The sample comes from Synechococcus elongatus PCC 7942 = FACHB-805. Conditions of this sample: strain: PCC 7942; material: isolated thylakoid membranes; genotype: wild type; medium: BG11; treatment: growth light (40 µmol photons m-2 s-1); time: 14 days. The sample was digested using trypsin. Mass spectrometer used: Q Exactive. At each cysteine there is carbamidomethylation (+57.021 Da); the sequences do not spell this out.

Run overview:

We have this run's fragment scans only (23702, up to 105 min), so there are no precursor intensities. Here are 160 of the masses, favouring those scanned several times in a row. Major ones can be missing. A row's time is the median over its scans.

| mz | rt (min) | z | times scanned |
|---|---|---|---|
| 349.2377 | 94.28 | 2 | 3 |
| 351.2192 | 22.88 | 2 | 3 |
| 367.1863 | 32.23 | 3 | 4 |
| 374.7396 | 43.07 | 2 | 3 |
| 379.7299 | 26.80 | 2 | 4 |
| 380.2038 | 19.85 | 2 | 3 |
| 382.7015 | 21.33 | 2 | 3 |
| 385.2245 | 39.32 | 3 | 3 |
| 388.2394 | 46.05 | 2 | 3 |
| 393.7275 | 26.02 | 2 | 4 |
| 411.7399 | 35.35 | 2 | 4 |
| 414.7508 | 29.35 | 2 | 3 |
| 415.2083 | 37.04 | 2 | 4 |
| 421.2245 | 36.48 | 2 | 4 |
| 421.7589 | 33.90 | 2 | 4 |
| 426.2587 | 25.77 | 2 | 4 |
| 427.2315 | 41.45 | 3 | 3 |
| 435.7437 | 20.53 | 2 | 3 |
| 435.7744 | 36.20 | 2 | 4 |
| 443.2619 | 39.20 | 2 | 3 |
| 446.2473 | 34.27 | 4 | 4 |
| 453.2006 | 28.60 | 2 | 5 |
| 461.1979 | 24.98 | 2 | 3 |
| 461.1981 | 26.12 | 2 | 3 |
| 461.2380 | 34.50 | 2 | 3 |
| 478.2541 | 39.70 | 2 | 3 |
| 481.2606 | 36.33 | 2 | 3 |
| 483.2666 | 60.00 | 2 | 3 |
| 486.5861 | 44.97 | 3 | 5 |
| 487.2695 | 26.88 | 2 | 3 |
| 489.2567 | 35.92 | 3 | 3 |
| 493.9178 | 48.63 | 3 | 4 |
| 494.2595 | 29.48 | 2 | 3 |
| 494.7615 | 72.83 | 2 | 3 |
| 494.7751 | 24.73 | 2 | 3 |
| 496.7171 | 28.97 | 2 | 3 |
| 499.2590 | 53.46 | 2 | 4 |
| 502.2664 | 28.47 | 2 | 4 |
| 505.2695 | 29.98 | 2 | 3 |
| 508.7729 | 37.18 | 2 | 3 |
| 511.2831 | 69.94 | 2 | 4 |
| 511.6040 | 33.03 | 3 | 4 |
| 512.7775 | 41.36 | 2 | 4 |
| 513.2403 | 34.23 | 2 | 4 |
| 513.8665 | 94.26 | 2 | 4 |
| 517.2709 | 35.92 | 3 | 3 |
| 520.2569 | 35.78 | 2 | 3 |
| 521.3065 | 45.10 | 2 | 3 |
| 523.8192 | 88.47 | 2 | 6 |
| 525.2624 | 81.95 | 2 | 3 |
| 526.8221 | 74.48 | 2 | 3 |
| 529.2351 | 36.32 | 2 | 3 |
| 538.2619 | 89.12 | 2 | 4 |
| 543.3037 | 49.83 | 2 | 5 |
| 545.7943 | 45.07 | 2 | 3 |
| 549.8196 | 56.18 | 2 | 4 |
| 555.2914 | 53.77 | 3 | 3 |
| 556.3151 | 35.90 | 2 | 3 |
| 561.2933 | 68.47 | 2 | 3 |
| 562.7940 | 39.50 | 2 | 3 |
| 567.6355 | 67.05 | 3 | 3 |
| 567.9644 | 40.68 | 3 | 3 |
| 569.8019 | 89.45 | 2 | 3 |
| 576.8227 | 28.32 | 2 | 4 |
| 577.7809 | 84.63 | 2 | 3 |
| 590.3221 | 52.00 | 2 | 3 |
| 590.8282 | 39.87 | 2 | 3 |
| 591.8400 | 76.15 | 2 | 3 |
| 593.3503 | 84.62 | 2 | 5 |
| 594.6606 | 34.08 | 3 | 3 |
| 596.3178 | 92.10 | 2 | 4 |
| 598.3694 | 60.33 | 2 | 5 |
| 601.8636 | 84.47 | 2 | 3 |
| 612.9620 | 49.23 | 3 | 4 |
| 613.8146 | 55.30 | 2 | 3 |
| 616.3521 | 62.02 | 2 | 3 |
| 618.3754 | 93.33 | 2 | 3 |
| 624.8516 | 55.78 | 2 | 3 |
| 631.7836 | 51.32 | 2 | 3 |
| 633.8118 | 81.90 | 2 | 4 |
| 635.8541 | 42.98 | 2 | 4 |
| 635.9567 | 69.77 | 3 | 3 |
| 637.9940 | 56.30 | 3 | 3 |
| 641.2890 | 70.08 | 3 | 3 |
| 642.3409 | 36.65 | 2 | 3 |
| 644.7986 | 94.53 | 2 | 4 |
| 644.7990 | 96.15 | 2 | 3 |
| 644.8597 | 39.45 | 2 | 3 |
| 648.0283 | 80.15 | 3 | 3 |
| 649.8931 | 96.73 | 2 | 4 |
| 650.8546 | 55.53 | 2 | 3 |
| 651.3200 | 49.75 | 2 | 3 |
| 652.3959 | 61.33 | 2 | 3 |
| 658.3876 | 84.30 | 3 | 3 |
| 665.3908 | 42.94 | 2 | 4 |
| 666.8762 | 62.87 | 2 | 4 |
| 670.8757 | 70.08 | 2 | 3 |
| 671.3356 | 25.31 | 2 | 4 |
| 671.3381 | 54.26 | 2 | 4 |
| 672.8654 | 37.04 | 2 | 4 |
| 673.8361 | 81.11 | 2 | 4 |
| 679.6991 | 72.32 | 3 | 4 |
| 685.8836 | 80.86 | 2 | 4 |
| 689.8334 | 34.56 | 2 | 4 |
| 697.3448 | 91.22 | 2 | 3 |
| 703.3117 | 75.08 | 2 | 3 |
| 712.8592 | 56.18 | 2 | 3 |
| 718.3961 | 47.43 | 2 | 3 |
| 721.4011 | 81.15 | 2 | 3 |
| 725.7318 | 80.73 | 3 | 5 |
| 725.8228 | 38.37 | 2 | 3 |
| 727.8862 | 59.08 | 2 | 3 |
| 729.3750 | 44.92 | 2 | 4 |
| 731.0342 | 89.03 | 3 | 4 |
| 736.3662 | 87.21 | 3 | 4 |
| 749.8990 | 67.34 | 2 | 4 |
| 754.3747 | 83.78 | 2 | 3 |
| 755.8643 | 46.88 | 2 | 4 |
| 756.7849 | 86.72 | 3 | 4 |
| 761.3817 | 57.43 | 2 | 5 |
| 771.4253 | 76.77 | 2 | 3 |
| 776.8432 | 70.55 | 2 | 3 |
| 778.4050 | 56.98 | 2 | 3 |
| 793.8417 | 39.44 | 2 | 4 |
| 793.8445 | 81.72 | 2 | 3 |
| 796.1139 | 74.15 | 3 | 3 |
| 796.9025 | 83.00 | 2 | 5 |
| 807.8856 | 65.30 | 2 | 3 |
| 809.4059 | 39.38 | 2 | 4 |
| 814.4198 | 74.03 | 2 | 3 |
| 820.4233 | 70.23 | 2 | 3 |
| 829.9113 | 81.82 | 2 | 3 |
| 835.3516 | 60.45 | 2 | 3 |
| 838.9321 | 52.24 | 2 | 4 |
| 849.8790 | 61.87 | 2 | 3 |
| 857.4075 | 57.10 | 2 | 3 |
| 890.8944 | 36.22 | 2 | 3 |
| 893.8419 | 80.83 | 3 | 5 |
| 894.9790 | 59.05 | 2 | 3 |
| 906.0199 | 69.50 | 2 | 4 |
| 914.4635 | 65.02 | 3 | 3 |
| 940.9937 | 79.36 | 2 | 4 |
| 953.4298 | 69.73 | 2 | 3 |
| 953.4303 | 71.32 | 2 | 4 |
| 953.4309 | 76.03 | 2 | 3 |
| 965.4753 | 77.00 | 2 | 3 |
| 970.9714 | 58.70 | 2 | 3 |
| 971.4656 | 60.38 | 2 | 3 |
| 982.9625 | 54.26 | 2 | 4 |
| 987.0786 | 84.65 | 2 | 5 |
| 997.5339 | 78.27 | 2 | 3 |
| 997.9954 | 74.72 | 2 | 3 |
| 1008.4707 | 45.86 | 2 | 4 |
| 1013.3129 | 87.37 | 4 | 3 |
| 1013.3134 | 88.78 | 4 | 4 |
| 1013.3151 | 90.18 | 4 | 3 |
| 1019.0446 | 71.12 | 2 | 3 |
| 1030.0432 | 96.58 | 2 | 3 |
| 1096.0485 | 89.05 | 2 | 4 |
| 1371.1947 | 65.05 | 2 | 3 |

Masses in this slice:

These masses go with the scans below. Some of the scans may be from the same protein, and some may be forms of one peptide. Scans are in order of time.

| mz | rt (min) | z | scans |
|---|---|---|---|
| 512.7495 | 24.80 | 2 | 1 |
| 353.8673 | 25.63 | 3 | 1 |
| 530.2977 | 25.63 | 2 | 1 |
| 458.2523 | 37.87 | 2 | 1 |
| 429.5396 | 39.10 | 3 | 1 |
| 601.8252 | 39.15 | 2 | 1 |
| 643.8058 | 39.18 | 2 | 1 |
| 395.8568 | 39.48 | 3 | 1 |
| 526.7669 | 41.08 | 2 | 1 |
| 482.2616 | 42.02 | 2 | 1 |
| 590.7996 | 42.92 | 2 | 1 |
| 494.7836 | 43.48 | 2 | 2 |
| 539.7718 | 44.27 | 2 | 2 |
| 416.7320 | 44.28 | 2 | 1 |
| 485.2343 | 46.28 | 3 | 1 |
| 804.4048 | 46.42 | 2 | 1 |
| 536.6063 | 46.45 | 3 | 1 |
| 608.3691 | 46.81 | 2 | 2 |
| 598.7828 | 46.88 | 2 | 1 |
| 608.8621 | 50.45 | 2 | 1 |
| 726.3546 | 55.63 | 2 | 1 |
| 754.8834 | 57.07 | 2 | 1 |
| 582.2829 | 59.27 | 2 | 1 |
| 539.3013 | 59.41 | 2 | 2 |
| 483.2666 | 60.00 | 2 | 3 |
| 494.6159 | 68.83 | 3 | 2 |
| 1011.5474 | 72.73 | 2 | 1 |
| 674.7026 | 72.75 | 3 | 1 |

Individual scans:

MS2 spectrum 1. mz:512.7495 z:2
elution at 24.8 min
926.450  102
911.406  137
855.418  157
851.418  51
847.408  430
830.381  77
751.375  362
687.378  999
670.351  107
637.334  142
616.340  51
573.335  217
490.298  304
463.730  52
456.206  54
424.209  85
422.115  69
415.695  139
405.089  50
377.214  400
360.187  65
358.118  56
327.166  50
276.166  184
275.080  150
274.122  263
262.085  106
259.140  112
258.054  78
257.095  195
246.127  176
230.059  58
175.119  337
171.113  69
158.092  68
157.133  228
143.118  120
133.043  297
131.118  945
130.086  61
Ion assignments: 175.119: y1 +R, 276.166: y2 +T, 377.214: y3 +T, 490.298: y4 +I, 637.334: y5 +M(ox), 751.375: y6 +N, 911.406: y7 +C, 456.206: y7++, 274.122: b2 +LC, 158.092: y1-NH3, 259.140: y2-NH3, 360.187: y3-NH3, 573.335: y5-CH4SO, 687.378: y6-CH4SO, 847.408: y7-CH4SO, 424.209: y7-CH4SO++, 246.127: a2, 422.115: internal CNM(ox), 133.043: imm C(cam)
Ranking:
* LCNM(ox)ITTR - confident, 99%

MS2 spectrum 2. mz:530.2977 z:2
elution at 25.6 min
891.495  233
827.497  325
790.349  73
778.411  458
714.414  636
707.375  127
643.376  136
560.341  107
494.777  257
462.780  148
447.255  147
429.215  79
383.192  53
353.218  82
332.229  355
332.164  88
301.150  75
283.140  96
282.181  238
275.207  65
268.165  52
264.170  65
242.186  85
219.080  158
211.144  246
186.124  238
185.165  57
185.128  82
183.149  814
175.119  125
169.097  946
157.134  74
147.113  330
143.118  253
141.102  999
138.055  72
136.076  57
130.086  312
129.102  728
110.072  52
Ion assignments: 147.113: y1 +K, 275.207: y2 +K, 332.229: y3 +G, 447.255: y4 +D, 560.341: y5 +I, 707.375: y6 +M(ox), 778.411: y7 +A, 891.495: y8 +I, 494.777: y9++ +P, 169.097: b2 +AP, 282.181: b3 +I, 353.218: b4 +A, 129.102: y1-H2O, 130.086: y1-NH3, 643.376: y6-CH4SO, 714.414: y7-CH4SO, 827.497: y8-CH4SO, 462.780: y9-CH4SO++, 264.170: b3-H2O, 141.102: a2, 157.134: internal IA-CO, 183.149: internal PI-CO, 185.128: internal IA, 186.124: internal GK, 211.144: internal PI, 219.080: internal AM(ox), 301.150: internal DGK, 332.164: internal IAM(ox), 429.215: internal PIAM(ox)
Ranking:
* APIAM(ox)IDGKK - confident, 99%

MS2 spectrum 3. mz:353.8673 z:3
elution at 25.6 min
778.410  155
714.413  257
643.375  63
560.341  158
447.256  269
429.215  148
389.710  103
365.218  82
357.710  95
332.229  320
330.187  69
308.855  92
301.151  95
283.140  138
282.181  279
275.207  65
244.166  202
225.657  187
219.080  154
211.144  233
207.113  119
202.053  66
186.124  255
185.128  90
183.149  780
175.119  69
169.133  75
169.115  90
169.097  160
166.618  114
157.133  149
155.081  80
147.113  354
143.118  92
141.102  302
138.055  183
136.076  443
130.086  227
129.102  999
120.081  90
Same neutral mass as scan 2, at another charge and at about the same time. Shared peaks include scan 2's b2, b3, y1, y2, y3, y4, y5 and y7.
Ion assignments: 147.113: y1 +K, 275.207: y2 +K, 332.229: y3 +G, 166.618: y3++, 447.256: y4 +D, 560.341: y5 +I, 778.410: y7 +AM(ox), 389.710: y7++, 330.187: y9+++ +PI, 169.097: b2 +AP, 282.181: b3 +I, 129.102: y1-H2O, 130.086: y1-NH3, 643.375: y6-CH4SO, 714.413: y7-CH4SO, 357.710: y7-CH4SO++, 141.102: a2, 301.151: internal DGK, 429.215: internal PIAM(ox)
Ranking:
* APIAM(ox)IDGKK - confident, 99%

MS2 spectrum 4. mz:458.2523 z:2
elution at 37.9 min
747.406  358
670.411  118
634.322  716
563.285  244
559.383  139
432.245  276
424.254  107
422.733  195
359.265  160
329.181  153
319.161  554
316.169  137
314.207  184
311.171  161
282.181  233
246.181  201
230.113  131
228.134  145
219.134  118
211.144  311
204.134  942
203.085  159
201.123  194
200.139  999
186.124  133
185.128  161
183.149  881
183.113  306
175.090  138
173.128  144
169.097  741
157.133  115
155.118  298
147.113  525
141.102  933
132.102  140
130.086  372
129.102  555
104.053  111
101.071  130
Relative to scan 3, this peptide measures about 144.09 Da lighter. The peaks in common include scan 3's b2, b3 and y1. Moved by the same mass: that scan's y7 to 634.322 (y6 here).
Ion assignments: 147.113: y1 +K, 204.134: y2 +G, 319.161: y3 +D, 432.245: y4 +I, 563.285: y5 +M, 634.322: y6 +A, 747.406: y7 +I, 422.733: y8++ +P, 169.097: b2 +AP, 282.181: b3 +I, 129.102: y1-H2O, 130.086: y1-NH3, 186.124: y2-H2O, 141.102: a2, 157.133: internal IA-CO, 175.090: internal AM-CO, 183.149: internal PI-CO, 185.128: internal IA, 203.085: internal AM, 211.144: internal PI, 316.169: internal IAM, 104.053: imm M
Ranking:
* APIAMIDGK - confident, 99%

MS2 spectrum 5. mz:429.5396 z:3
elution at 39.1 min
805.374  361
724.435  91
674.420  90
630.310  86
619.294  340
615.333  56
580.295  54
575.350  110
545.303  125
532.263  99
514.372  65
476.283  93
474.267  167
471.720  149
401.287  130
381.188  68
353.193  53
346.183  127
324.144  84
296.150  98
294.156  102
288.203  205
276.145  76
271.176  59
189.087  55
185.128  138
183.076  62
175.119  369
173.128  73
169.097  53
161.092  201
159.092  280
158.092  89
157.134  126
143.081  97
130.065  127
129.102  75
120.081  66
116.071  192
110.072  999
Ion assignments: 175.119: y1 +R, 346.183: y3 +GN, 532.263: y4 +W, 619.294: y5 +S, 805.374: y6 +W, 471.720: y7++ +H, 189.087: b2 +TS, 158.092: y1-NH3, 161.092: a2, 294.156: internal GVH, 296.150: internal HW-CO, 324.144: internal HW, 381.188: internal SGVH, 110.072: imm H, 159.092: imm W
Ranking:
* TSGVHWSWGNR - confident, 99%

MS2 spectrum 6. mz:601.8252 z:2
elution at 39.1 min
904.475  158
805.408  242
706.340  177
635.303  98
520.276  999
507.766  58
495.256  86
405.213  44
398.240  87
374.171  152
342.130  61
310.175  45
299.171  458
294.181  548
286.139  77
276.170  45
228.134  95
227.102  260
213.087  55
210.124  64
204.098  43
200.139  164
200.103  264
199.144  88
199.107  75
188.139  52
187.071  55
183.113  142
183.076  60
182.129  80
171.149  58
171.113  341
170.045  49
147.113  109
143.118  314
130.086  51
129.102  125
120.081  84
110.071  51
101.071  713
Ion assignments: 147.113: y1 +K, 294.181: y2 +F, 520.276: y4 +PE, 635.303: y5 +D, 706.340: y6 +A, 805.408: y7 +V, 904.475: y8 +V, 171.113: b2 +VA, 299.171: b3 +Q, 398.240: b4 +V, 129.102: y1-H2O, 130.086: y1-NH3, 276.170: y2-H2O, 405.213: y3-H2O, 507.766: y9-H2O++, 143.118: a2, 171.149: internal VV-CO, 187.071: internal AD, 199.107: internal PE-CO, 199.144: internal VV, 200.103: internal AQ, 200.139: internal QV-CO, 213.087: internal DP, 227.102: internal PE, 228.134: internal QV, 286.139: internal VAD, 342.130: internal DPE, 374.171: internal PEF, 101.071: imm Q, 120.081: imm F
Ranking:
* VAQVVADPEFK - confident, 99%

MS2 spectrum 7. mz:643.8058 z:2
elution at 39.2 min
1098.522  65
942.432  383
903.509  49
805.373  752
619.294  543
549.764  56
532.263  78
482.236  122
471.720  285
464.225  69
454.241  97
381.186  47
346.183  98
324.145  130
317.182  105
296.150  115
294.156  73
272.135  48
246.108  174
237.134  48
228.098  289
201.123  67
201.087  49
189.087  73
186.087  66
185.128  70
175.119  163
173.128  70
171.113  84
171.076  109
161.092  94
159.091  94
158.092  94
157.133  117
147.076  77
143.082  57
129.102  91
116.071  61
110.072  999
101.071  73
Same neutral mass as scan 5, in a different charge state and at about the same time. The peaks in common include that scan's b2, y1, y3, y4, y5, y6 and y7++.
Ion assignments: 175.119: y1 +R, 346.183: y3 +GN, 532.263: y4 +W, 619.294: y5 +S, 805.373: y6 +W, 942.432: y7 +H, 471.720: y7++, 1098.522: y9 +GV, 549.764: y9++, 189.087: b2 +TS, 246.108: b3 +G, 482.236: b5 +VH, 158.092: y1-NH3, 272.135: y2-NH3, 171.076: b2-H2O, 228.098: b3-H2O, 464.225: b5-H2O, 161.092: a2, 454.241: a5, 237.134: internal VH, 294.156: internal GVH, 296.150: internal HW-CO, 324.145: internal HW, 381.186: internal SGVH, 110.072: imm H, 159.091: imm W
Ranking:
* TSGVHWSWGNR - confident, 99%

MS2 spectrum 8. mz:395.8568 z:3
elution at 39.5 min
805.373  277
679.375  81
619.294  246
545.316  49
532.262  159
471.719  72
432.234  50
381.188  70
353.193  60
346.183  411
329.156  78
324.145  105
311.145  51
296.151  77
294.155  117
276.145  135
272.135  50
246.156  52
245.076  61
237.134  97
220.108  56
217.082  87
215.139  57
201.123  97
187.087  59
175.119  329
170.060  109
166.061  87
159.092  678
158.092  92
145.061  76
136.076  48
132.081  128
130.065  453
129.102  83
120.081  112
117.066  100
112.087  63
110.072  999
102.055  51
Compared with scan 5, this peptide measures about 101.05 Da lighter. The peaks in common include scan 5's y1, y3, y4, y5, y6 and y7++.
Ion assignments: 175.119: y1 +R, 346.183: y3 +GN, 532.262: y4 +W, 619.294: y5 +S, 805.373: y6 +W, 471.719: y7++ +H, 145.061: b2 +SG, 381.188: b4 +VH, 158.092: y1-NH3, 272.135: y2-NH3, 329.156: y3-NH3, 117.066: a2, 353.193: a4, 237.134: internal VH, 294.155: internal GVH, 296.151: internal HW-CO, 324.145: internal HW, 110.072: imm H, 112.087: imm R-NH3, 159.092: imm W
Ranking:
* SGVHWSWGNR - confident, 99%

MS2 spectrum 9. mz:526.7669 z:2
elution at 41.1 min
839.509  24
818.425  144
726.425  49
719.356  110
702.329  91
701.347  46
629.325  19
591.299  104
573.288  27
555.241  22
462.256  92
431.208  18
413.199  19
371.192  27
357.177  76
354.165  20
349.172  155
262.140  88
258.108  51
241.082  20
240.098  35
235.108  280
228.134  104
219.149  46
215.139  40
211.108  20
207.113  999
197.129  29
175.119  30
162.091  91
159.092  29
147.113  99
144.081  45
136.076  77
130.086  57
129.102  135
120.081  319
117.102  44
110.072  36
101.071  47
Ion assignments: 147.113: y1 +K, 262.140: y2 +D, 349.172: y3 +S, 462.256: y4 +L, 591.299: y5 +E, 719.356: y6 +Q, 818.425: y7 +V, 235.108: b2 +SF, 129.102: y1-H2O, 130.086: y1-NH3, 573.288: y5-H2O, 701.347: y6-H2O, 702.329: y6-NH3, 207.113: a2, 228.134: internal VQ, 240.098: internal QE-H2O, 258.108: internal QE, 357.177: internal VQE, 371.192: internal QEL, 101.071: imm Q, 120.081: imm F
Ranking:
* SFVQELSDK - confident, 99%

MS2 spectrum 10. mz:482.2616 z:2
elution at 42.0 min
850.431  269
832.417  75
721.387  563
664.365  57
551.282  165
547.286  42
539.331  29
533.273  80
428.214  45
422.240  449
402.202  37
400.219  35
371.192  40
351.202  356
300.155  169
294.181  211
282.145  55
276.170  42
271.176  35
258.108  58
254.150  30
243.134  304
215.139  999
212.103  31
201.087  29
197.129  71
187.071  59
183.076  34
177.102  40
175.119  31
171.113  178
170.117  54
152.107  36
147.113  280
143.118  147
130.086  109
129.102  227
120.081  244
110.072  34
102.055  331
Ion assignments: 147.113: y1 +K, 294.181: y2 +F, 351.202: y3 +G, 422.240: y4 +A, 551.282: y5 +E, 664.365: y6 +L, 721.387: y7 +G, 850.431: y8 +E, 243.134: b2 +LE, 300.155: b3 +G, 129.102: y1-H2O, 130.086: y1-NH3, 276.170: y2-H2O, 533.273: y5-H2O, 832.417: y8-H2O, 282.145: b3-H2O, 215.139: a2, 143.118: internal GL-CO, 171.113: internal GL, 183.076: internal EA-H2O, 187.071: internal EG, 201.087: internal EA, 258.108: internal EAG, 371.192: internal GLEA, 102.055: imm E, 120.081: imm F
Ranking:
* LEGLEAGFK - confident, 99%

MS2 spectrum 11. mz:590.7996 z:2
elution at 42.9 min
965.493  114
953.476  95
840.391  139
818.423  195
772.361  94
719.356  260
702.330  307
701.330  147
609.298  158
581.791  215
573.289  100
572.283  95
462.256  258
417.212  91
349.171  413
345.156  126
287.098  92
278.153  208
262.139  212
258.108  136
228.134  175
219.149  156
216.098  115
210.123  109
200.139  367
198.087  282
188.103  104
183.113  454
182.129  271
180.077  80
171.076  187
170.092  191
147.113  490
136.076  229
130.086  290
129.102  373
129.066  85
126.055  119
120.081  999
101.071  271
Compared with scan 9, this peptide measures about 128.07 Da heavier. The peaks in common include scan 9's y1, y2, y3, y4, y6 and y7.
Ion assignments: 147.113: y1 +K, 262.139: y2 +D, 349.171: y3 +S, 462.256: y4 +L, 719.356: y6 +QE, 818.423: y7 +V, 965.493: y8 +F, 216.098: b2 +QS, 129.102: y1-H2O, 130.086: y1-NH3, 573.289: y5-H2O, 702.330: y6-NH3, 198.087: b2-H2O, 345.156: b3-H2O, 572.283: b5-H2O, 701.330: b6-H2O, 101.071: a1, 188.103: a2, 581.791: p-H2O++, 200.139: internal VQ-CO, 228.134: internal VQ, 258.108: internal QE, 120.081: imm F
Ranking:
* QSFVQELSDK - probable, 90%

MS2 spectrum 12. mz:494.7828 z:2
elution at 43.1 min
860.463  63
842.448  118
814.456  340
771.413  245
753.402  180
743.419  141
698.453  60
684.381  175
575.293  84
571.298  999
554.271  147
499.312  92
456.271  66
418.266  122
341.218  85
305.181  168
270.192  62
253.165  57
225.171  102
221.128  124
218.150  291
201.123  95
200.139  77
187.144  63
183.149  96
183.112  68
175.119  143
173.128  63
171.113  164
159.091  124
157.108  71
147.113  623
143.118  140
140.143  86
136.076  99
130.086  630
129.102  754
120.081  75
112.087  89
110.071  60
Ion assignments: 147.113: y1 +K, 218.150: y2 +A, 305.181: y3 +S, 418.266: y4 +L, 270.192: b2 +RL, 456.271: b3 +W, 571.298: b4 +D, 684.381: b5 +L, 771.413: b6 +S, 842.448: b7 +A, 129.102: y1-H2O, 130.086: y1-NH3, 200.139: y2-H2O, 201.123: y2-NH3, 253.165: b2-NH3, 554.271: b4-NH3, 753.402: b6-H2O, 743.419: a6, 814.456: a7, 112.087: imm R-NH3, 159.091: imm W
Ranking:
* RLWDLSAK - confident, 99%

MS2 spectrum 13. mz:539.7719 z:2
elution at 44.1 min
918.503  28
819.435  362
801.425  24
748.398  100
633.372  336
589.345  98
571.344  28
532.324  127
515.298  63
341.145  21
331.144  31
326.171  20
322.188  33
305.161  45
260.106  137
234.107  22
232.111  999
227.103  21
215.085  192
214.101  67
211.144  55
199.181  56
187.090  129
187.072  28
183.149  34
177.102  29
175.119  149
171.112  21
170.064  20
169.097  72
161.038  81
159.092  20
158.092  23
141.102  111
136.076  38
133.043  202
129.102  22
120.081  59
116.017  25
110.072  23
Ion assignments: 175.119: y1 +R, 322.188: y2 +F, 532.324: y4 +PL, 633.372: y5 +T, 748.398: y6 +D, 819.435: y7 +A, 918.503: y8 +V, 260.106: b2 +CV, 331.144: b3 +A, 158.092: y1-NH3, 305.161: y2-NH3, 515.298: y4-NH3, 801.425: y7-H2O, 133.043: a1, 232.111: a2, 171.112: internal VA, 183.149: internal PL-CO, 187.072: internal AD, 211.144: internal PL, 120.081: imm F
Ranking:
* CVADTPLFR - confident, 99%

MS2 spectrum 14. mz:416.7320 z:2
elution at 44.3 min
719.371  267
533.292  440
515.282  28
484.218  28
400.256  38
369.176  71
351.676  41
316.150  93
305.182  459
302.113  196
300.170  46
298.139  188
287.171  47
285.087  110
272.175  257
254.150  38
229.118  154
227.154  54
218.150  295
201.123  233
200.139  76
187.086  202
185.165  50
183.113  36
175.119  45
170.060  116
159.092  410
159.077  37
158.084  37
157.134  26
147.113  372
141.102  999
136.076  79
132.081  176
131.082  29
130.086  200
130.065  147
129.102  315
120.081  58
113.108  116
Against scan 12, the neutral mass is about 156.10 Da lighter. Recurring here: that scan's y1, y2 and y3. Moved by the same mass: scan 12's b3 to 300.170 (b2 here).
Ion assignments: 147.113: y1 +K, 218.150: y2 +A, 305.182: y3 +S, 533.292: y5 +DL, 719.371: y6 +W, 300.170: b2 +LW, 129.102: y1-H2O, 130.086: y1-NH3, 200.139: y2-H2O, 201.123: y2-NH3, 287.171: y3-H2O, 400.256: y4-H2O, 515.282: y5-H2O, 351.676: y6-NH3++, 272.175: a2, 131.082: internal SA-CO, 159.077: internal SA, 229.118: internal DL, 298.139: internal DLS-H2O, 302.113: internal WD, 316.150: internal DLS, 159.092: imm W
Ranking:
* LWDLSAK - confident, 98%

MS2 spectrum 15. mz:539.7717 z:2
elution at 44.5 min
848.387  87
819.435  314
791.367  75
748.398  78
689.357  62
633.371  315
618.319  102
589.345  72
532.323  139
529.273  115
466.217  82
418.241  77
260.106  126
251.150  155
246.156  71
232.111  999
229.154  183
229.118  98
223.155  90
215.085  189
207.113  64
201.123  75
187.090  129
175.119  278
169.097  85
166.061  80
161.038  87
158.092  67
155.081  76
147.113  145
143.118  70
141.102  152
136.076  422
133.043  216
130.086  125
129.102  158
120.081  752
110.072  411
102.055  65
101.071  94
Same precursor as scan 13 and at about the same time. Recurring here: that scan's b2, y1, y4, y5, y6 and y7.
Ion assignments: 175.119: y1 +R, 532.323: y4 +PLF, 633.371: y5 +T, 748.398: y6 +D, 819.435: y7 +A, 260.106: b2 +CV, 158.092: y1-NH3, 418.241: y3-NH3, 133.043: a1, 232.111: a2, 120.081: imm F
Ranking:
* CVADTPLFR - confident, 99%

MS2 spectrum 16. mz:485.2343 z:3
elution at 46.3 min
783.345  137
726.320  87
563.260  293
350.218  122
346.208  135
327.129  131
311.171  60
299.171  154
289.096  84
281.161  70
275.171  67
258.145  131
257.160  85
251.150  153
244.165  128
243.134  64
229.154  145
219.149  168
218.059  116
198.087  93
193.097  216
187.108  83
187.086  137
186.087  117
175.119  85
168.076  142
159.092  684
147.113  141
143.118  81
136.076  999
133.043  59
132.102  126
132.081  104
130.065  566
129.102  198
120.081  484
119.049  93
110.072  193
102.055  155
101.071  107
Ion assignments: none
Ranking: no peptide assigned

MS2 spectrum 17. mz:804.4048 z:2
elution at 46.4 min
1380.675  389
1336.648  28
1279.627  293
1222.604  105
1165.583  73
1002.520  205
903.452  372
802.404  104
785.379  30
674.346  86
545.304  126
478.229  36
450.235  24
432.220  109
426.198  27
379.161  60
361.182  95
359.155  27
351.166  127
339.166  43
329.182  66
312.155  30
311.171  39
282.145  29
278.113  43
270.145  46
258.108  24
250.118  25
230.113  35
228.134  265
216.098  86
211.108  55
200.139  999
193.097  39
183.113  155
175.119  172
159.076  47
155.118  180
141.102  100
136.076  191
Ion assignments: 175.119: y1 +R, 361.182: y3 +GE, 432.220: y4 +A, 545.304: y5 +L, 674.346: y6 +E, 802.404: y7 +Q, 903.452: y8 +T, 1002.520: y9 +V, 1165.583: y10 +Y, 1222.604: y11 +G, 1279.627: y12 +G, 1380.675: y13 +T, 228.134: b2 +NI, 329.182: b3 +T, 785.379: y7-NH3, 211.108: b2-NH3, 311.171: b3-H2O, 312.155: b3-NH3, 426.198: b5-NH3, 200.139: a2, 159.076: internal TG, 216.098: internal TGG, 230.113: internal TQ, 258.108: internal QE, 278.113: internal GGY, 359.155: internal TQE, 379.161: internal TGGY, 136.076: imm Y
Ranking:
* NITGGYVTQELAGER - confident, 99%

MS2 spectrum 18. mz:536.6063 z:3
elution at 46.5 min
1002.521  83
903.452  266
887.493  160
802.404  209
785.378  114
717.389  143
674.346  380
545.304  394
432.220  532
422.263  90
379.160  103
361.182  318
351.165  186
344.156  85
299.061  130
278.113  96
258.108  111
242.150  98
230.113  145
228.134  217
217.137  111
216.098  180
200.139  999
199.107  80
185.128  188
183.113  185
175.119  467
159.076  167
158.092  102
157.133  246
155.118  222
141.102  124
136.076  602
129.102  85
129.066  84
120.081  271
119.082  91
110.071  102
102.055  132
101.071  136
Same neutral mass as scan 17, at another charge and at about the same time. Recurring here: scan 17's y1, y3, y4, y5, y6, y7, y8 and y9.
Ion assignments: 175.119: y1 +R, 361.182: y3 +GE, 432.220: y4 +A, 545.304: y5 +L, 674.346: y6 +E, 802.404: y7 +Q, 903.452: y8 +T, 1002.521: y9 +V, 228.134: b2 +NI, 158.092: y1-NH3, 344.156: y3-NH3, 785.378: y7-NH3, 200.139: a2, 129.066: internal AG, 157.133: internal LA-CO, 159.076: internal TG, 185.128: internal LA, 216.098: internal TGG, 230.113: internal TQ, 242.150: internal LAG, 258.108: internal QE, 278.113: internal GGY, 379.160: internal TGGY, 101.071: imm Q, 102.055: imm E, 136.076: imm Y
Ranking:
* NITGGYVTQELAGER - confident, 99%

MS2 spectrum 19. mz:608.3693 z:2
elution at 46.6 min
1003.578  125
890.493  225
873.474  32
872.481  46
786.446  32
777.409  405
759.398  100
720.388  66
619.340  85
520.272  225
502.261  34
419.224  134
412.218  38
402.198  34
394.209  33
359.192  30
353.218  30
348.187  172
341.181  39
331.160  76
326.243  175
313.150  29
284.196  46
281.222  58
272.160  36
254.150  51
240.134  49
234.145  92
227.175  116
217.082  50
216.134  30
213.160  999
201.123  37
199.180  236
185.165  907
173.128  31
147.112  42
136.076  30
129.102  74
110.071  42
Ion assignments: 147.112: y1 +K, 234.145: y2 +S, 348.187: y3 +N, 419.224: y4 +A, 520.272: y5 +T, 619.340: y6 +V, 720.388: y7 +T, 777.409: y8 +G, 890.493: y9 +L, 1003.578: y10 +I, 213.160: b2 +LV, 326.243: b3 +I, 129.102: y1-H2O, 216.134: y2-H2O, 331.160: y3-NH3, 402.198: y4-NH3, 502.261: y5-H2O, 759.398: y8-H2O, 872.481: y9-H2O, 873.474: y9-NH3, 185.165: a2, 173.128: internal TV-CO, 199.180: internal IL-CO, 201.123: internal TV, 227.175: internal IL, 254.150: internal LGT-H2O, 272.160: internal LGT, 284.196: internal ILG, 359.192: internal GTVT
Ranking:
* LVILGTVTANSK - confident, 99%

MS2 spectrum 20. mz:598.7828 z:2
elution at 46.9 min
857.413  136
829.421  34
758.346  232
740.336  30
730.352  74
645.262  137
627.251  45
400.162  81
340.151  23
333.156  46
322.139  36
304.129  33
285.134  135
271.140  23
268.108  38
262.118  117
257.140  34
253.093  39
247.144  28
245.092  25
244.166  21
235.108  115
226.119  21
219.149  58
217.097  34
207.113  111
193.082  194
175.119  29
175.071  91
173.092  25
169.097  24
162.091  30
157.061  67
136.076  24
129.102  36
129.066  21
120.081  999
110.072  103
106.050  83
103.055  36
Ion assignments: 106.050: y1 +S, 193.082: y2 +S, 340.151: y3 +F, 285.134: b2 +FH, 400.162: b3 +D, 645.262: b6 +STG, 758.346: b7 +I, 857.413: b8 +V, 175.071: y2-H2O, 322.139: y3-H2O, 627.251: b6-H2O, 740.336: b7-H2O, 257.140: a2, 730.352: a7, 829.421: a8, 207.113: internal FS-CO, 217.097: internal FS-H2O, 219.149: internal VF-CO, 235.108: internal FS, 247.144: internal VF, 253.093: internal HD, 110.072: imm H, 120.081: imm F
Ranking:
* FHDSTGIVFSS - confident, 99%

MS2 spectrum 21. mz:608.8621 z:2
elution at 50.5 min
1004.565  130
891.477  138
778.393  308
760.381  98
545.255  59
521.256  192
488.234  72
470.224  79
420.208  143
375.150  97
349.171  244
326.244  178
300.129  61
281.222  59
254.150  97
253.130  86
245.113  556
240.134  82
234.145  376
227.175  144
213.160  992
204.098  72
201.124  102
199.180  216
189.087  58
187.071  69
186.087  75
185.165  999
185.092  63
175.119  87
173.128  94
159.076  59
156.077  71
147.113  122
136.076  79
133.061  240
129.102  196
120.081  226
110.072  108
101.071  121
Against scan 19, the neutral mass is about 0.99 Da heavier. Shared peaks include that scan's b2, b3, y1 and y2. Shifted by that mass: that scan's y3 to 349.171, y4 to 420.208, y5 to 521.256, y8 to 778.393, y9 to 891.477.
Ion assignments: 147.113: y1 +K, 234.145: y2 +S, 349.171: y3 +N(deam), 420.208: y4 +A, 521.256: y5 +T, 778.393: y8 +GTV, 891.477: y9 +L, 1004.565: y10 +I, 213.160: b2 +LV, 326.244: b3 +I, 129.102: y1-H2O, 760.381: y8-H2O, 185.165: a2, 159.076: internal GT, 173.128: internal TV-CO, 187.071: internal AN(deam), 199.180: internal IL-CO, 201.124: internal TV, 227.175: internal IL, 375.150: internal TAN(deam)S
Ranking:
* LVILGTVTAN(deam)SK - confident, 99%

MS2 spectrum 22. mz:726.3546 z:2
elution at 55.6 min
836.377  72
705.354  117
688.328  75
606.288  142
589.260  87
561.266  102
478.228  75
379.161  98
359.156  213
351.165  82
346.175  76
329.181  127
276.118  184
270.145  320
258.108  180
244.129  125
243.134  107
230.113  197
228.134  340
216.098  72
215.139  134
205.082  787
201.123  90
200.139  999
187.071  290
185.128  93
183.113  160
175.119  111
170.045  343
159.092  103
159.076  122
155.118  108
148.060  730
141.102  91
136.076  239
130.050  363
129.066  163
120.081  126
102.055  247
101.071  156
Relative to scan 17, this peptide measures about 156.10 Da lighter. The peaks in common include that scan's b2 and b3. Moved by the same mass: that scan's y3 to 205.082 (y2 here), y4 to 276.118 (y3 here).
Ion assignments: 148.060: y1 +E, 205.082: y2 +G, 276.118: y3 +A, 228.134: b2 +NI, 329.181: b3 +T, 606.288: b6 +GGY, 705.354: b7 +V, 130.050: y1-H2O, 187.071: y2-H2O, 258.108: y3-H2O, 589.260: b6-NH3, 688.328: b7-NH3, 200.139: a2, 129.066: internal AG, 159.076: internal TG, 183.113: internal VT-H2O, 185.128: internal LA, 201.123: internal VT, 215.139: internal IT, 216.098: internal TGG, 230.113: internal TQ, 243.134: internal EL, 359.156: internal TQE, 379.161: internal TGGY, 101.071: imm Q, 102.055: imm E, 136.076: imm Y
Ranking:
* NITGGYVTQELAGE - confident, 99%

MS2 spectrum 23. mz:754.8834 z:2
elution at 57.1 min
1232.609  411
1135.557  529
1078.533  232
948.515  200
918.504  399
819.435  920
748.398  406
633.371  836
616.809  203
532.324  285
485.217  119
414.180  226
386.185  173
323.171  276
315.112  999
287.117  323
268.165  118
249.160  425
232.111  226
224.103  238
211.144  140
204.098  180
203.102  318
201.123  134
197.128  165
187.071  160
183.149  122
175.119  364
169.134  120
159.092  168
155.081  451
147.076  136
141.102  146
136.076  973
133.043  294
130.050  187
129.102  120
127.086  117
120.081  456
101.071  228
Against scan 13, this peptide measures about 430.22 Da heavier. The peaks in common include that scan's y1, y4, y5, y6, y7 and y8.
Ion assignments: 175.119: y1 +R, 532.324: y4 +PLF, 633.371: y5 +T, 748.398: y6 +D, 819.435: y7 +A, 918.504: y8 +V, 1078.533: y9 +C, 1135.557: y10 +G, 1232.609: y11 +P, 616.809: y11++, 249.160: a2, 127.086: internal PG-CO, 155.081: internal PG, 183.149: internal PL-CO, 187.071: internal AD, 211.144: internal PL, 315.112: internal PGC, 414.180: internal PGCV, 485.217: internal PGCVA, 120.081: imm F, 133.043: imm C(cam), 136.076: imm Y
Ranking:
* LYPGCVADTPLFR - confident, 99%

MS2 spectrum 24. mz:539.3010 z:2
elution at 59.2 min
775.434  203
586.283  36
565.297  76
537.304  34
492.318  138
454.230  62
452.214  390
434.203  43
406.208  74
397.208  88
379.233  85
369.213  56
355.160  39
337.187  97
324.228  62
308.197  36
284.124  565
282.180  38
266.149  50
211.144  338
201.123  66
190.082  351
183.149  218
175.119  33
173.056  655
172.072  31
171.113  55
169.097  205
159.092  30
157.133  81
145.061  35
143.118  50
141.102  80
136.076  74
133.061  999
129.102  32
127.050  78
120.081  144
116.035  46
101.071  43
Ion assignments: 133.061: y1 +N, 190.082: y2 +G, 586.283: y6, 211.144: b2 +IP, 324.228: b3 +I, 492.318: b5 +PA, 775.434: b8 +PAD, 116.035: y1-NH3, 172.072: y2-H2O, 173.056: y2-NH3, 183.149: a2, 141.102: internal PA-CO, 143.118: internal LG-CO, 169.097: internal PA, 171.113: internal LG, 266.149: internal PAP, 282.180: internal IPA, 284.124: internal PAD, 308.197: internal PIP, 337.187: internal PAPA, 355.160: internal APAD, 379.233: internal PIPA, 397.208: internal PADL, 452.214: internal PAPAD, 454.230: internal PADLG, 565.297: internal PAPADL
Ranking:
* IPIPAPADLGN - confident, 99%

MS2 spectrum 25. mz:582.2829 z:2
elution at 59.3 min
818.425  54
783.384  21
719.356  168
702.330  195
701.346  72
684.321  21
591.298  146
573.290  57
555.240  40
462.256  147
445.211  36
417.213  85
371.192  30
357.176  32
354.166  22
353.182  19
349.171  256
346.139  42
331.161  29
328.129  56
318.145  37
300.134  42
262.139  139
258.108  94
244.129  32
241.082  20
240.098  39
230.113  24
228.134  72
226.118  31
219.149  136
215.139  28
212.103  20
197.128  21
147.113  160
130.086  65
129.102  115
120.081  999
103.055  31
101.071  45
Against scan 11, this peptide measures about 17.03 Da lighter. Recurring here: that scan's y1, y2, y3, y4, y6 and y7.
Ion assignments: 147.113: y1 +K, 262.139: y2 +D, 349.171: y3 +S, 462.256: y4 +L, 591.298: y5 +E, 719.356: y6 +Q, 818.425: y7 +V, 346.139: b3 +(pyro)-QSF, 445.211: b4 +V, 129.102: y1-H2O, 130.086: y1-NH3, 244.129: y2-H2O, 331.161: y3-H2O, 573.290: y5-H2O, 701.346: y6-H2O, 702.330: y6-NH3, 328.129: b3-H2O, 318.145: a3, 417.213: a4, 228.134: internal VQ, 230.113: internal QE-CO, 240.098: internal QE-H2O, 258.108: internal QE, 353.182: internal QEL-H2O, 357.176: internal VQE, 371.192: internal QEL, 101.071: imm Q, 120.081: imm F
Ranking:
* (pyro)-QSFVQELSDK - confident, 99%

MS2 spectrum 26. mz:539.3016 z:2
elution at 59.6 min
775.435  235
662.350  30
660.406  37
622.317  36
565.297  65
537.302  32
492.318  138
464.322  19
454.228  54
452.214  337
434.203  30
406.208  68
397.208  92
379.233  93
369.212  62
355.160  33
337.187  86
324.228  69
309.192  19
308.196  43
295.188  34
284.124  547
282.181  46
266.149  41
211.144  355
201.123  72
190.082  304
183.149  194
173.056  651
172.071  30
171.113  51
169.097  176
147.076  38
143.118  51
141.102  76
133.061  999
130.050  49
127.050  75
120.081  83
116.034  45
Same precursor as scan 24 and at about the same time. Shared peaks include scan 24's b2, b3, b5, b8, y1 and y2.
Ion assignments: 133.061: y1 +N, 190.082: y2 +G, 211.144: b2 +IP, 324.228: b3 +I, 492.318: b5 +PA, 660.406: b7 +PA, 775.435: b8 +D, 116.034: y1-NH3, 172.071: y2-H2O, 173.056: y2-NH3, 183.149: a2, 464.322: a5, 141.102: internal PA-CO, 143.118: internal LG-CO, 169.097: internal PA, 171.113: internal LG, 266.149: internal PAP, 282.181: internal IPA, 284.124: internal PAD, 308.196: internal PIP, 337.187: internal PAPA, 355.160: internal APAD, 379.233: internal PIPA, 397.208: internal PADL, 452.214: internal PAPAD, 454.228: internal PADLG, 565.297: internal PAPADL
Ranking:
* IPIPAPADLGN - confident, 99%

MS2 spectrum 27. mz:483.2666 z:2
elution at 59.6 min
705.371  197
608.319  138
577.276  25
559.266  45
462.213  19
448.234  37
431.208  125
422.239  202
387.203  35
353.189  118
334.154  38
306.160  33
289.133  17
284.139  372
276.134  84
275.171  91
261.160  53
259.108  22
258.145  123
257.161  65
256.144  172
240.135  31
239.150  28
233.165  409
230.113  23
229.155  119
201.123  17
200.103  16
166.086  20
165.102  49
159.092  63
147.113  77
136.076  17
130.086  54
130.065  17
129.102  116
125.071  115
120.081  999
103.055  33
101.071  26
Ion assignments: 147.113: y1 +K, 275.171: y2 +Q, 422.239: y3 +F, 608.319: y4 +W, 705.371: y5 +P, 353.189: y5++, 261.160: b2 +IF, 129.102: y1-H2O, 130.086: y1-NH3, 257.161: y2-H2O, 258.145: y2-NH3, 233.165: a2, 256.144: internal PW-CO, 276.134: internal FQ, 284.139: internal PW, 306.160: internal WF-CO, 334.154: internal WF, 431.208: internal FPW, 462.213: internal WFQ, 559.266: internal PWFQ, 101.071: imm Q, 120.081: imm F, 159.092: imm W
Ranking:
* IFPWFQK - confident, 98%

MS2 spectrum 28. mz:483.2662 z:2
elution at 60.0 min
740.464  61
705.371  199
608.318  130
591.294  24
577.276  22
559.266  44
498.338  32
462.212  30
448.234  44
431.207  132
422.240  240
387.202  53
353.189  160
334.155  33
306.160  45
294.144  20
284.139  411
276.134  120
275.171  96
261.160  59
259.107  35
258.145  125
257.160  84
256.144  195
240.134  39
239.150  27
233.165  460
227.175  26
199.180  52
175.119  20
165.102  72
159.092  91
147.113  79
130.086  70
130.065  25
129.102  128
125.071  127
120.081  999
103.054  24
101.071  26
The same precursor as scan 27 and at about the same time. Recurring here: scan 27's b2, y1, y2, y3, y4, y5 and y5++.
Ion assignments: 147.113: y1 +K, 275.171: y2 +Q, 422.240: y3 +F, 608.318: y4 +W, 705.371: y5 +P, 353.189: y5++, 261.160: b2 +IF, 129.102: y1-H2O, 130.086: y1-NH3, 257.160: y2-H2O, 258.145: y2-NH3, 591.294: y4-NH3, 233.165: a2, 256.144: internal PW-CO, 276.134: internal FQ, 284.139: internal PW, 306.160: internal WF-CO, 334.155: internal WF, 431.207: internal FPW, 462.212: internal WFQ, 559.266: internal PWFQ, 101.071: imm Q, 120.081: imm F, 159.092: imm W
Ranking:
* IFPWFQK - confident, 98%

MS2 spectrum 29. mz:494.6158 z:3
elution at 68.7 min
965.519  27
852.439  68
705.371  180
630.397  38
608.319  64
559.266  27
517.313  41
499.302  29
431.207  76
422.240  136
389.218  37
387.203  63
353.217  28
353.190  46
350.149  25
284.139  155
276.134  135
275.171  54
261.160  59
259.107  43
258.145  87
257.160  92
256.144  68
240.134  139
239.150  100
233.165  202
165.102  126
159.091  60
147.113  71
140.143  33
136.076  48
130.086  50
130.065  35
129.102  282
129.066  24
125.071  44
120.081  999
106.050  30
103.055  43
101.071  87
Against scan 27, the neutral mass is about 516.31 Da heavier. The peaks in common include that scan's b2, y1, y2, y3, y4, y5 and y5++.
Ion assignments: 147.113: y1 +K, 275.171: y2 +Q, 422.240: y3 +F, 608.319: y4 +W, 705.371: y5 +P, 353.190: y5++, 852.439: y6 +F, 965.519: y7 +I, 261.160: b2 +LF, 389.218: b3 +Q, 517.313: b4 +K, 630.397: b5 +I, 129.102: y1-H2O, 130.086: y1-NH3, 257.160: y2-H2O, 258.145: y2-NH3, 499.302: b4-H2O, 233.165: a2, 256.144: internal PW-CO, 276.134: internal FQ, 284.139: internal PW, 431.207: internal FPW, 559.266: internal PWFQ, 101.071: imm Q, 120.081: imm F, 159.091: imm W
Ranking:
* LFQKIFPWFQK - confident, 99%

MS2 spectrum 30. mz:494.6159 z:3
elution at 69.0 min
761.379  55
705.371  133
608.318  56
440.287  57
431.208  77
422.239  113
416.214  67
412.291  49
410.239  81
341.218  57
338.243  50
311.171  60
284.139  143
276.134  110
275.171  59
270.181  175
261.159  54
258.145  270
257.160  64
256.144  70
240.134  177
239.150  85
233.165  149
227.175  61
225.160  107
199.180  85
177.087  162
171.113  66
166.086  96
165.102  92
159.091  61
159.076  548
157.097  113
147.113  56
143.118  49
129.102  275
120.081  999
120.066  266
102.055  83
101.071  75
Same precursor as scan 29 and at about the same time. Shared peaks include scan 29's b2, y1, y2, y3, y4 and y5.
Ion assignments: 147.113: y1 +K, 275.171: y2 +Q, 422.239: y3 +F, 608.318: y4 +W, 705.371: y5 +P, 261.159: b2 +LF, 129.102: y1-H2O, 257.160: y2-H2O, 258.145: y2-NH3, 233.165: a2, 431.208: internal FPW, 101.071: imm Q, 120.081: imm F, 159.091: imm W
Ranking:
* LFQKIFPWFQK - confident, 99%

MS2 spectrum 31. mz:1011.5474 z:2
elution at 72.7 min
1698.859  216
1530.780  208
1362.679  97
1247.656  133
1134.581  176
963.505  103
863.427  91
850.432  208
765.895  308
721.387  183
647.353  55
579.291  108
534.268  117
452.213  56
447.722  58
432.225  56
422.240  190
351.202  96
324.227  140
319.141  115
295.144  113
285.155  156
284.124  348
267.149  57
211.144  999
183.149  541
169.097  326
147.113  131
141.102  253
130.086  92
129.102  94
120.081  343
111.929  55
Compared with scan 26, this peptide measures about 944.49 Da heavier. Recurring here: that scan's b2 and b3. Shifted by that mass: scan 26's y2 to 1134.581 (y11 here).
Ion assignments: 147.113: y1 +K, 351.202: y3 +GF, 422.240: y4 +A, 721.387: y7 +GLE, 850.432: y8 +E, 963.505: y9 +L, 1134.581: y11 +GN, 1247.656: y12 +L, 1362.679: y13 +D, 1530.780: y15 +PA, 765.895: y15++, 1698.859: y17 +PA, 211.144: b2 +IP, 324.227: b3 +I, 129.102: y1-H2O, 130.086: y1-NH3, 183.149: a2, 141.102: internal PA-CO, 169.097: internal PA, 284.124: internal PAD, 285.155: internal LGN, 452.213: internal PAPAD, 120.081: imm F
Ranking:
* IPIPAPADLGNLEGLEAGFK - confident, 99%

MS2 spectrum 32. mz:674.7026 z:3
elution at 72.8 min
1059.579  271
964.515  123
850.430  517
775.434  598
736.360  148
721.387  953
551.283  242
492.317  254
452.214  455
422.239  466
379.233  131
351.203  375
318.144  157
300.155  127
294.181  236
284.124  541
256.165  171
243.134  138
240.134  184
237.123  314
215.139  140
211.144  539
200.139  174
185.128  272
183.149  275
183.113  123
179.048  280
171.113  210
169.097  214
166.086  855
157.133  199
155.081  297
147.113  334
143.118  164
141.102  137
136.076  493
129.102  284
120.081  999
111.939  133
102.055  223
The same neutral mass as scan 31, at another charge and at about the same time. Shared peaks include that scan's b2, y1, y3, y4, y7 and y8.
Ion assignments: 147.113: y1 +K, 294.181: y2 +F, 351.203: y3 +G, 422.239: y4 +A, 551.283: y5 +E, 721.387: y7 +GL, 850.430: y8 +E, 211.144: b2 +IP, 492.317: b5 +IPA, 775.434: b8 +PAD, 1059.579: b11 +LGN, 129.102: y1-H2O, 183.149: a2, 141.102: internal PA-CO, 143.118: internal LG-CO, 169.097: internal PA, 171.113: internal LG, 215.139: internal LE-CO, 240.134: internal APA, 243.134: internal LE, 284.124: internal PAD, 300.155: internal ADL, 379.233: internal PIPA, 452.214: internal PAPAD, 102.055: imm E, 120.081: imm F
Ranking:
* IPIPAPADLGNLEGLEAGFK - confident, 99%

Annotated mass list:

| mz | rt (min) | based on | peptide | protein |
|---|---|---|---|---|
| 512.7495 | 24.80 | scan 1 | LCNM(ox)ITTR | Protochlorophyllide reductase (Q935X4) |
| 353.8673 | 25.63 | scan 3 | APIAM(ox)IDGKK | Protochlorophyllide reductase (Q935X4) |
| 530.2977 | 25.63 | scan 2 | APIAM(ox)IDGKK | Protochlorophyllide reductase (Q935X4) |
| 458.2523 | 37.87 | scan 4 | APIAMIDGK | Protochlorophyllide reductase (Q935X4) |
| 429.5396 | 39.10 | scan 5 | TSGVHWSWGNR | Protochlorophyllide reductase (Q935X4) |
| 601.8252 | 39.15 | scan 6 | VAQVVADPEFK | Protochlorophyllide reductase (Q935X4) |
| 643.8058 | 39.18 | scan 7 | TSGVHWSWGNR | Protochlorophyllide reductase (Q935X4) |
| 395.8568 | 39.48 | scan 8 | SGVHWSWGNR | Protochlorophyllide reductase (Q935X4) |
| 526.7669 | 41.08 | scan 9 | SFVQELSDK | Protochlorophyllide reductase (Q935X4) |
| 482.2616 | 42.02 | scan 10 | LEGLEAGFK | Protochlorophyllide reductase (Q935X4) |
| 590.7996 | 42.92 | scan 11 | QSFVQELSDK | Protochlorophyllide reductase (Q935X4) |
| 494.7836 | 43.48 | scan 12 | RLWDLSAK | Protochlorophyllide reductase (Q935X4) |
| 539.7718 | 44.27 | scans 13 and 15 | CVADTPLFR | Protochlorophyllide reductase (Q935X4) |
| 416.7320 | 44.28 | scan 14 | LWDLSAK | Protochlorophyllide reductase (Q935X4) |
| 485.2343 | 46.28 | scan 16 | unassigned | - |
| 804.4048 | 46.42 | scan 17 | NITGGYVTQELAGER | Protochlorophyllide reductase (Q935X4) |
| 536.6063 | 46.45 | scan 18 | NITGGYVTQELAGER | Protochlorophyllide reductase (Q935X4) |
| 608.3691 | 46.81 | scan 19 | LVILGTVTANSK | Protochlorophyllide reductase (Q935X4) |
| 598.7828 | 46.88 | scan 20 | FHDSTGIVFSS | Protochlorophyllide reductase (Q935X4) |
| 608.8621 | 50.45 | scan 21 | LVILGTVTAN(deam)SK | Protochlorophyllide reductase (Q935X4) |
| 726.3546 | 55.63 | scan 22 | NITGGYVTQELAGE | Protochlorophyllide reductase (Q935X4) |
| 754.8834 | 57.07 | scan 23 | LYPGCVADTPLFR | Protochlorophyllide reductase (Q935X4) |
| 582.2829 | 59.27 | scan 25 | (pyro)-QSFVQELSDK | Protochlorophyllide reductase (Q935X4) |
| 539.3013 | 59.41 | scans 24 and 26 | IPIPAPADLGN | Protochlorophyllide reductase (Q935X4) |
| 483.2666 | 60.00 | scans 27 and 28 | IFPWFQK | Protochlorophyllide reductase (Q935X4) |
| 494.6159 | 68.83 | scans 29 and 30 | LFQKIFPWFQK | Protochlorophyllide reductase (Q935X4) |
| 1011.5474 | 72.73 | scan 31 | IPIPAPADLGNLEGLEAGFK | Protochlorophyllide reductase (Q935X4) |
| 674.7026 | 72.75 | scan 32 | IPIPAPADLGNLEGLEAGFK | Protochlorophyllide reductase (Q935X4) |

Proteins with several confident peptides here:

- Scans 1, 2, 3, 4, 5, 6, 7, 8, 9, 10, 11, 12, 13, 14, 15, 17, 18, 19, 20, 21, 22, 23, 24, 25, 26, 27, 28, 29, 30, 31 and 32: 21 peptides of Protochlorophyllide reductase (SEA0022, Q935X4). These scans cover residues 140-151, 157-186, 198-205, 211-234, 239-286, 292-301 and 310-317 of its 321 residues.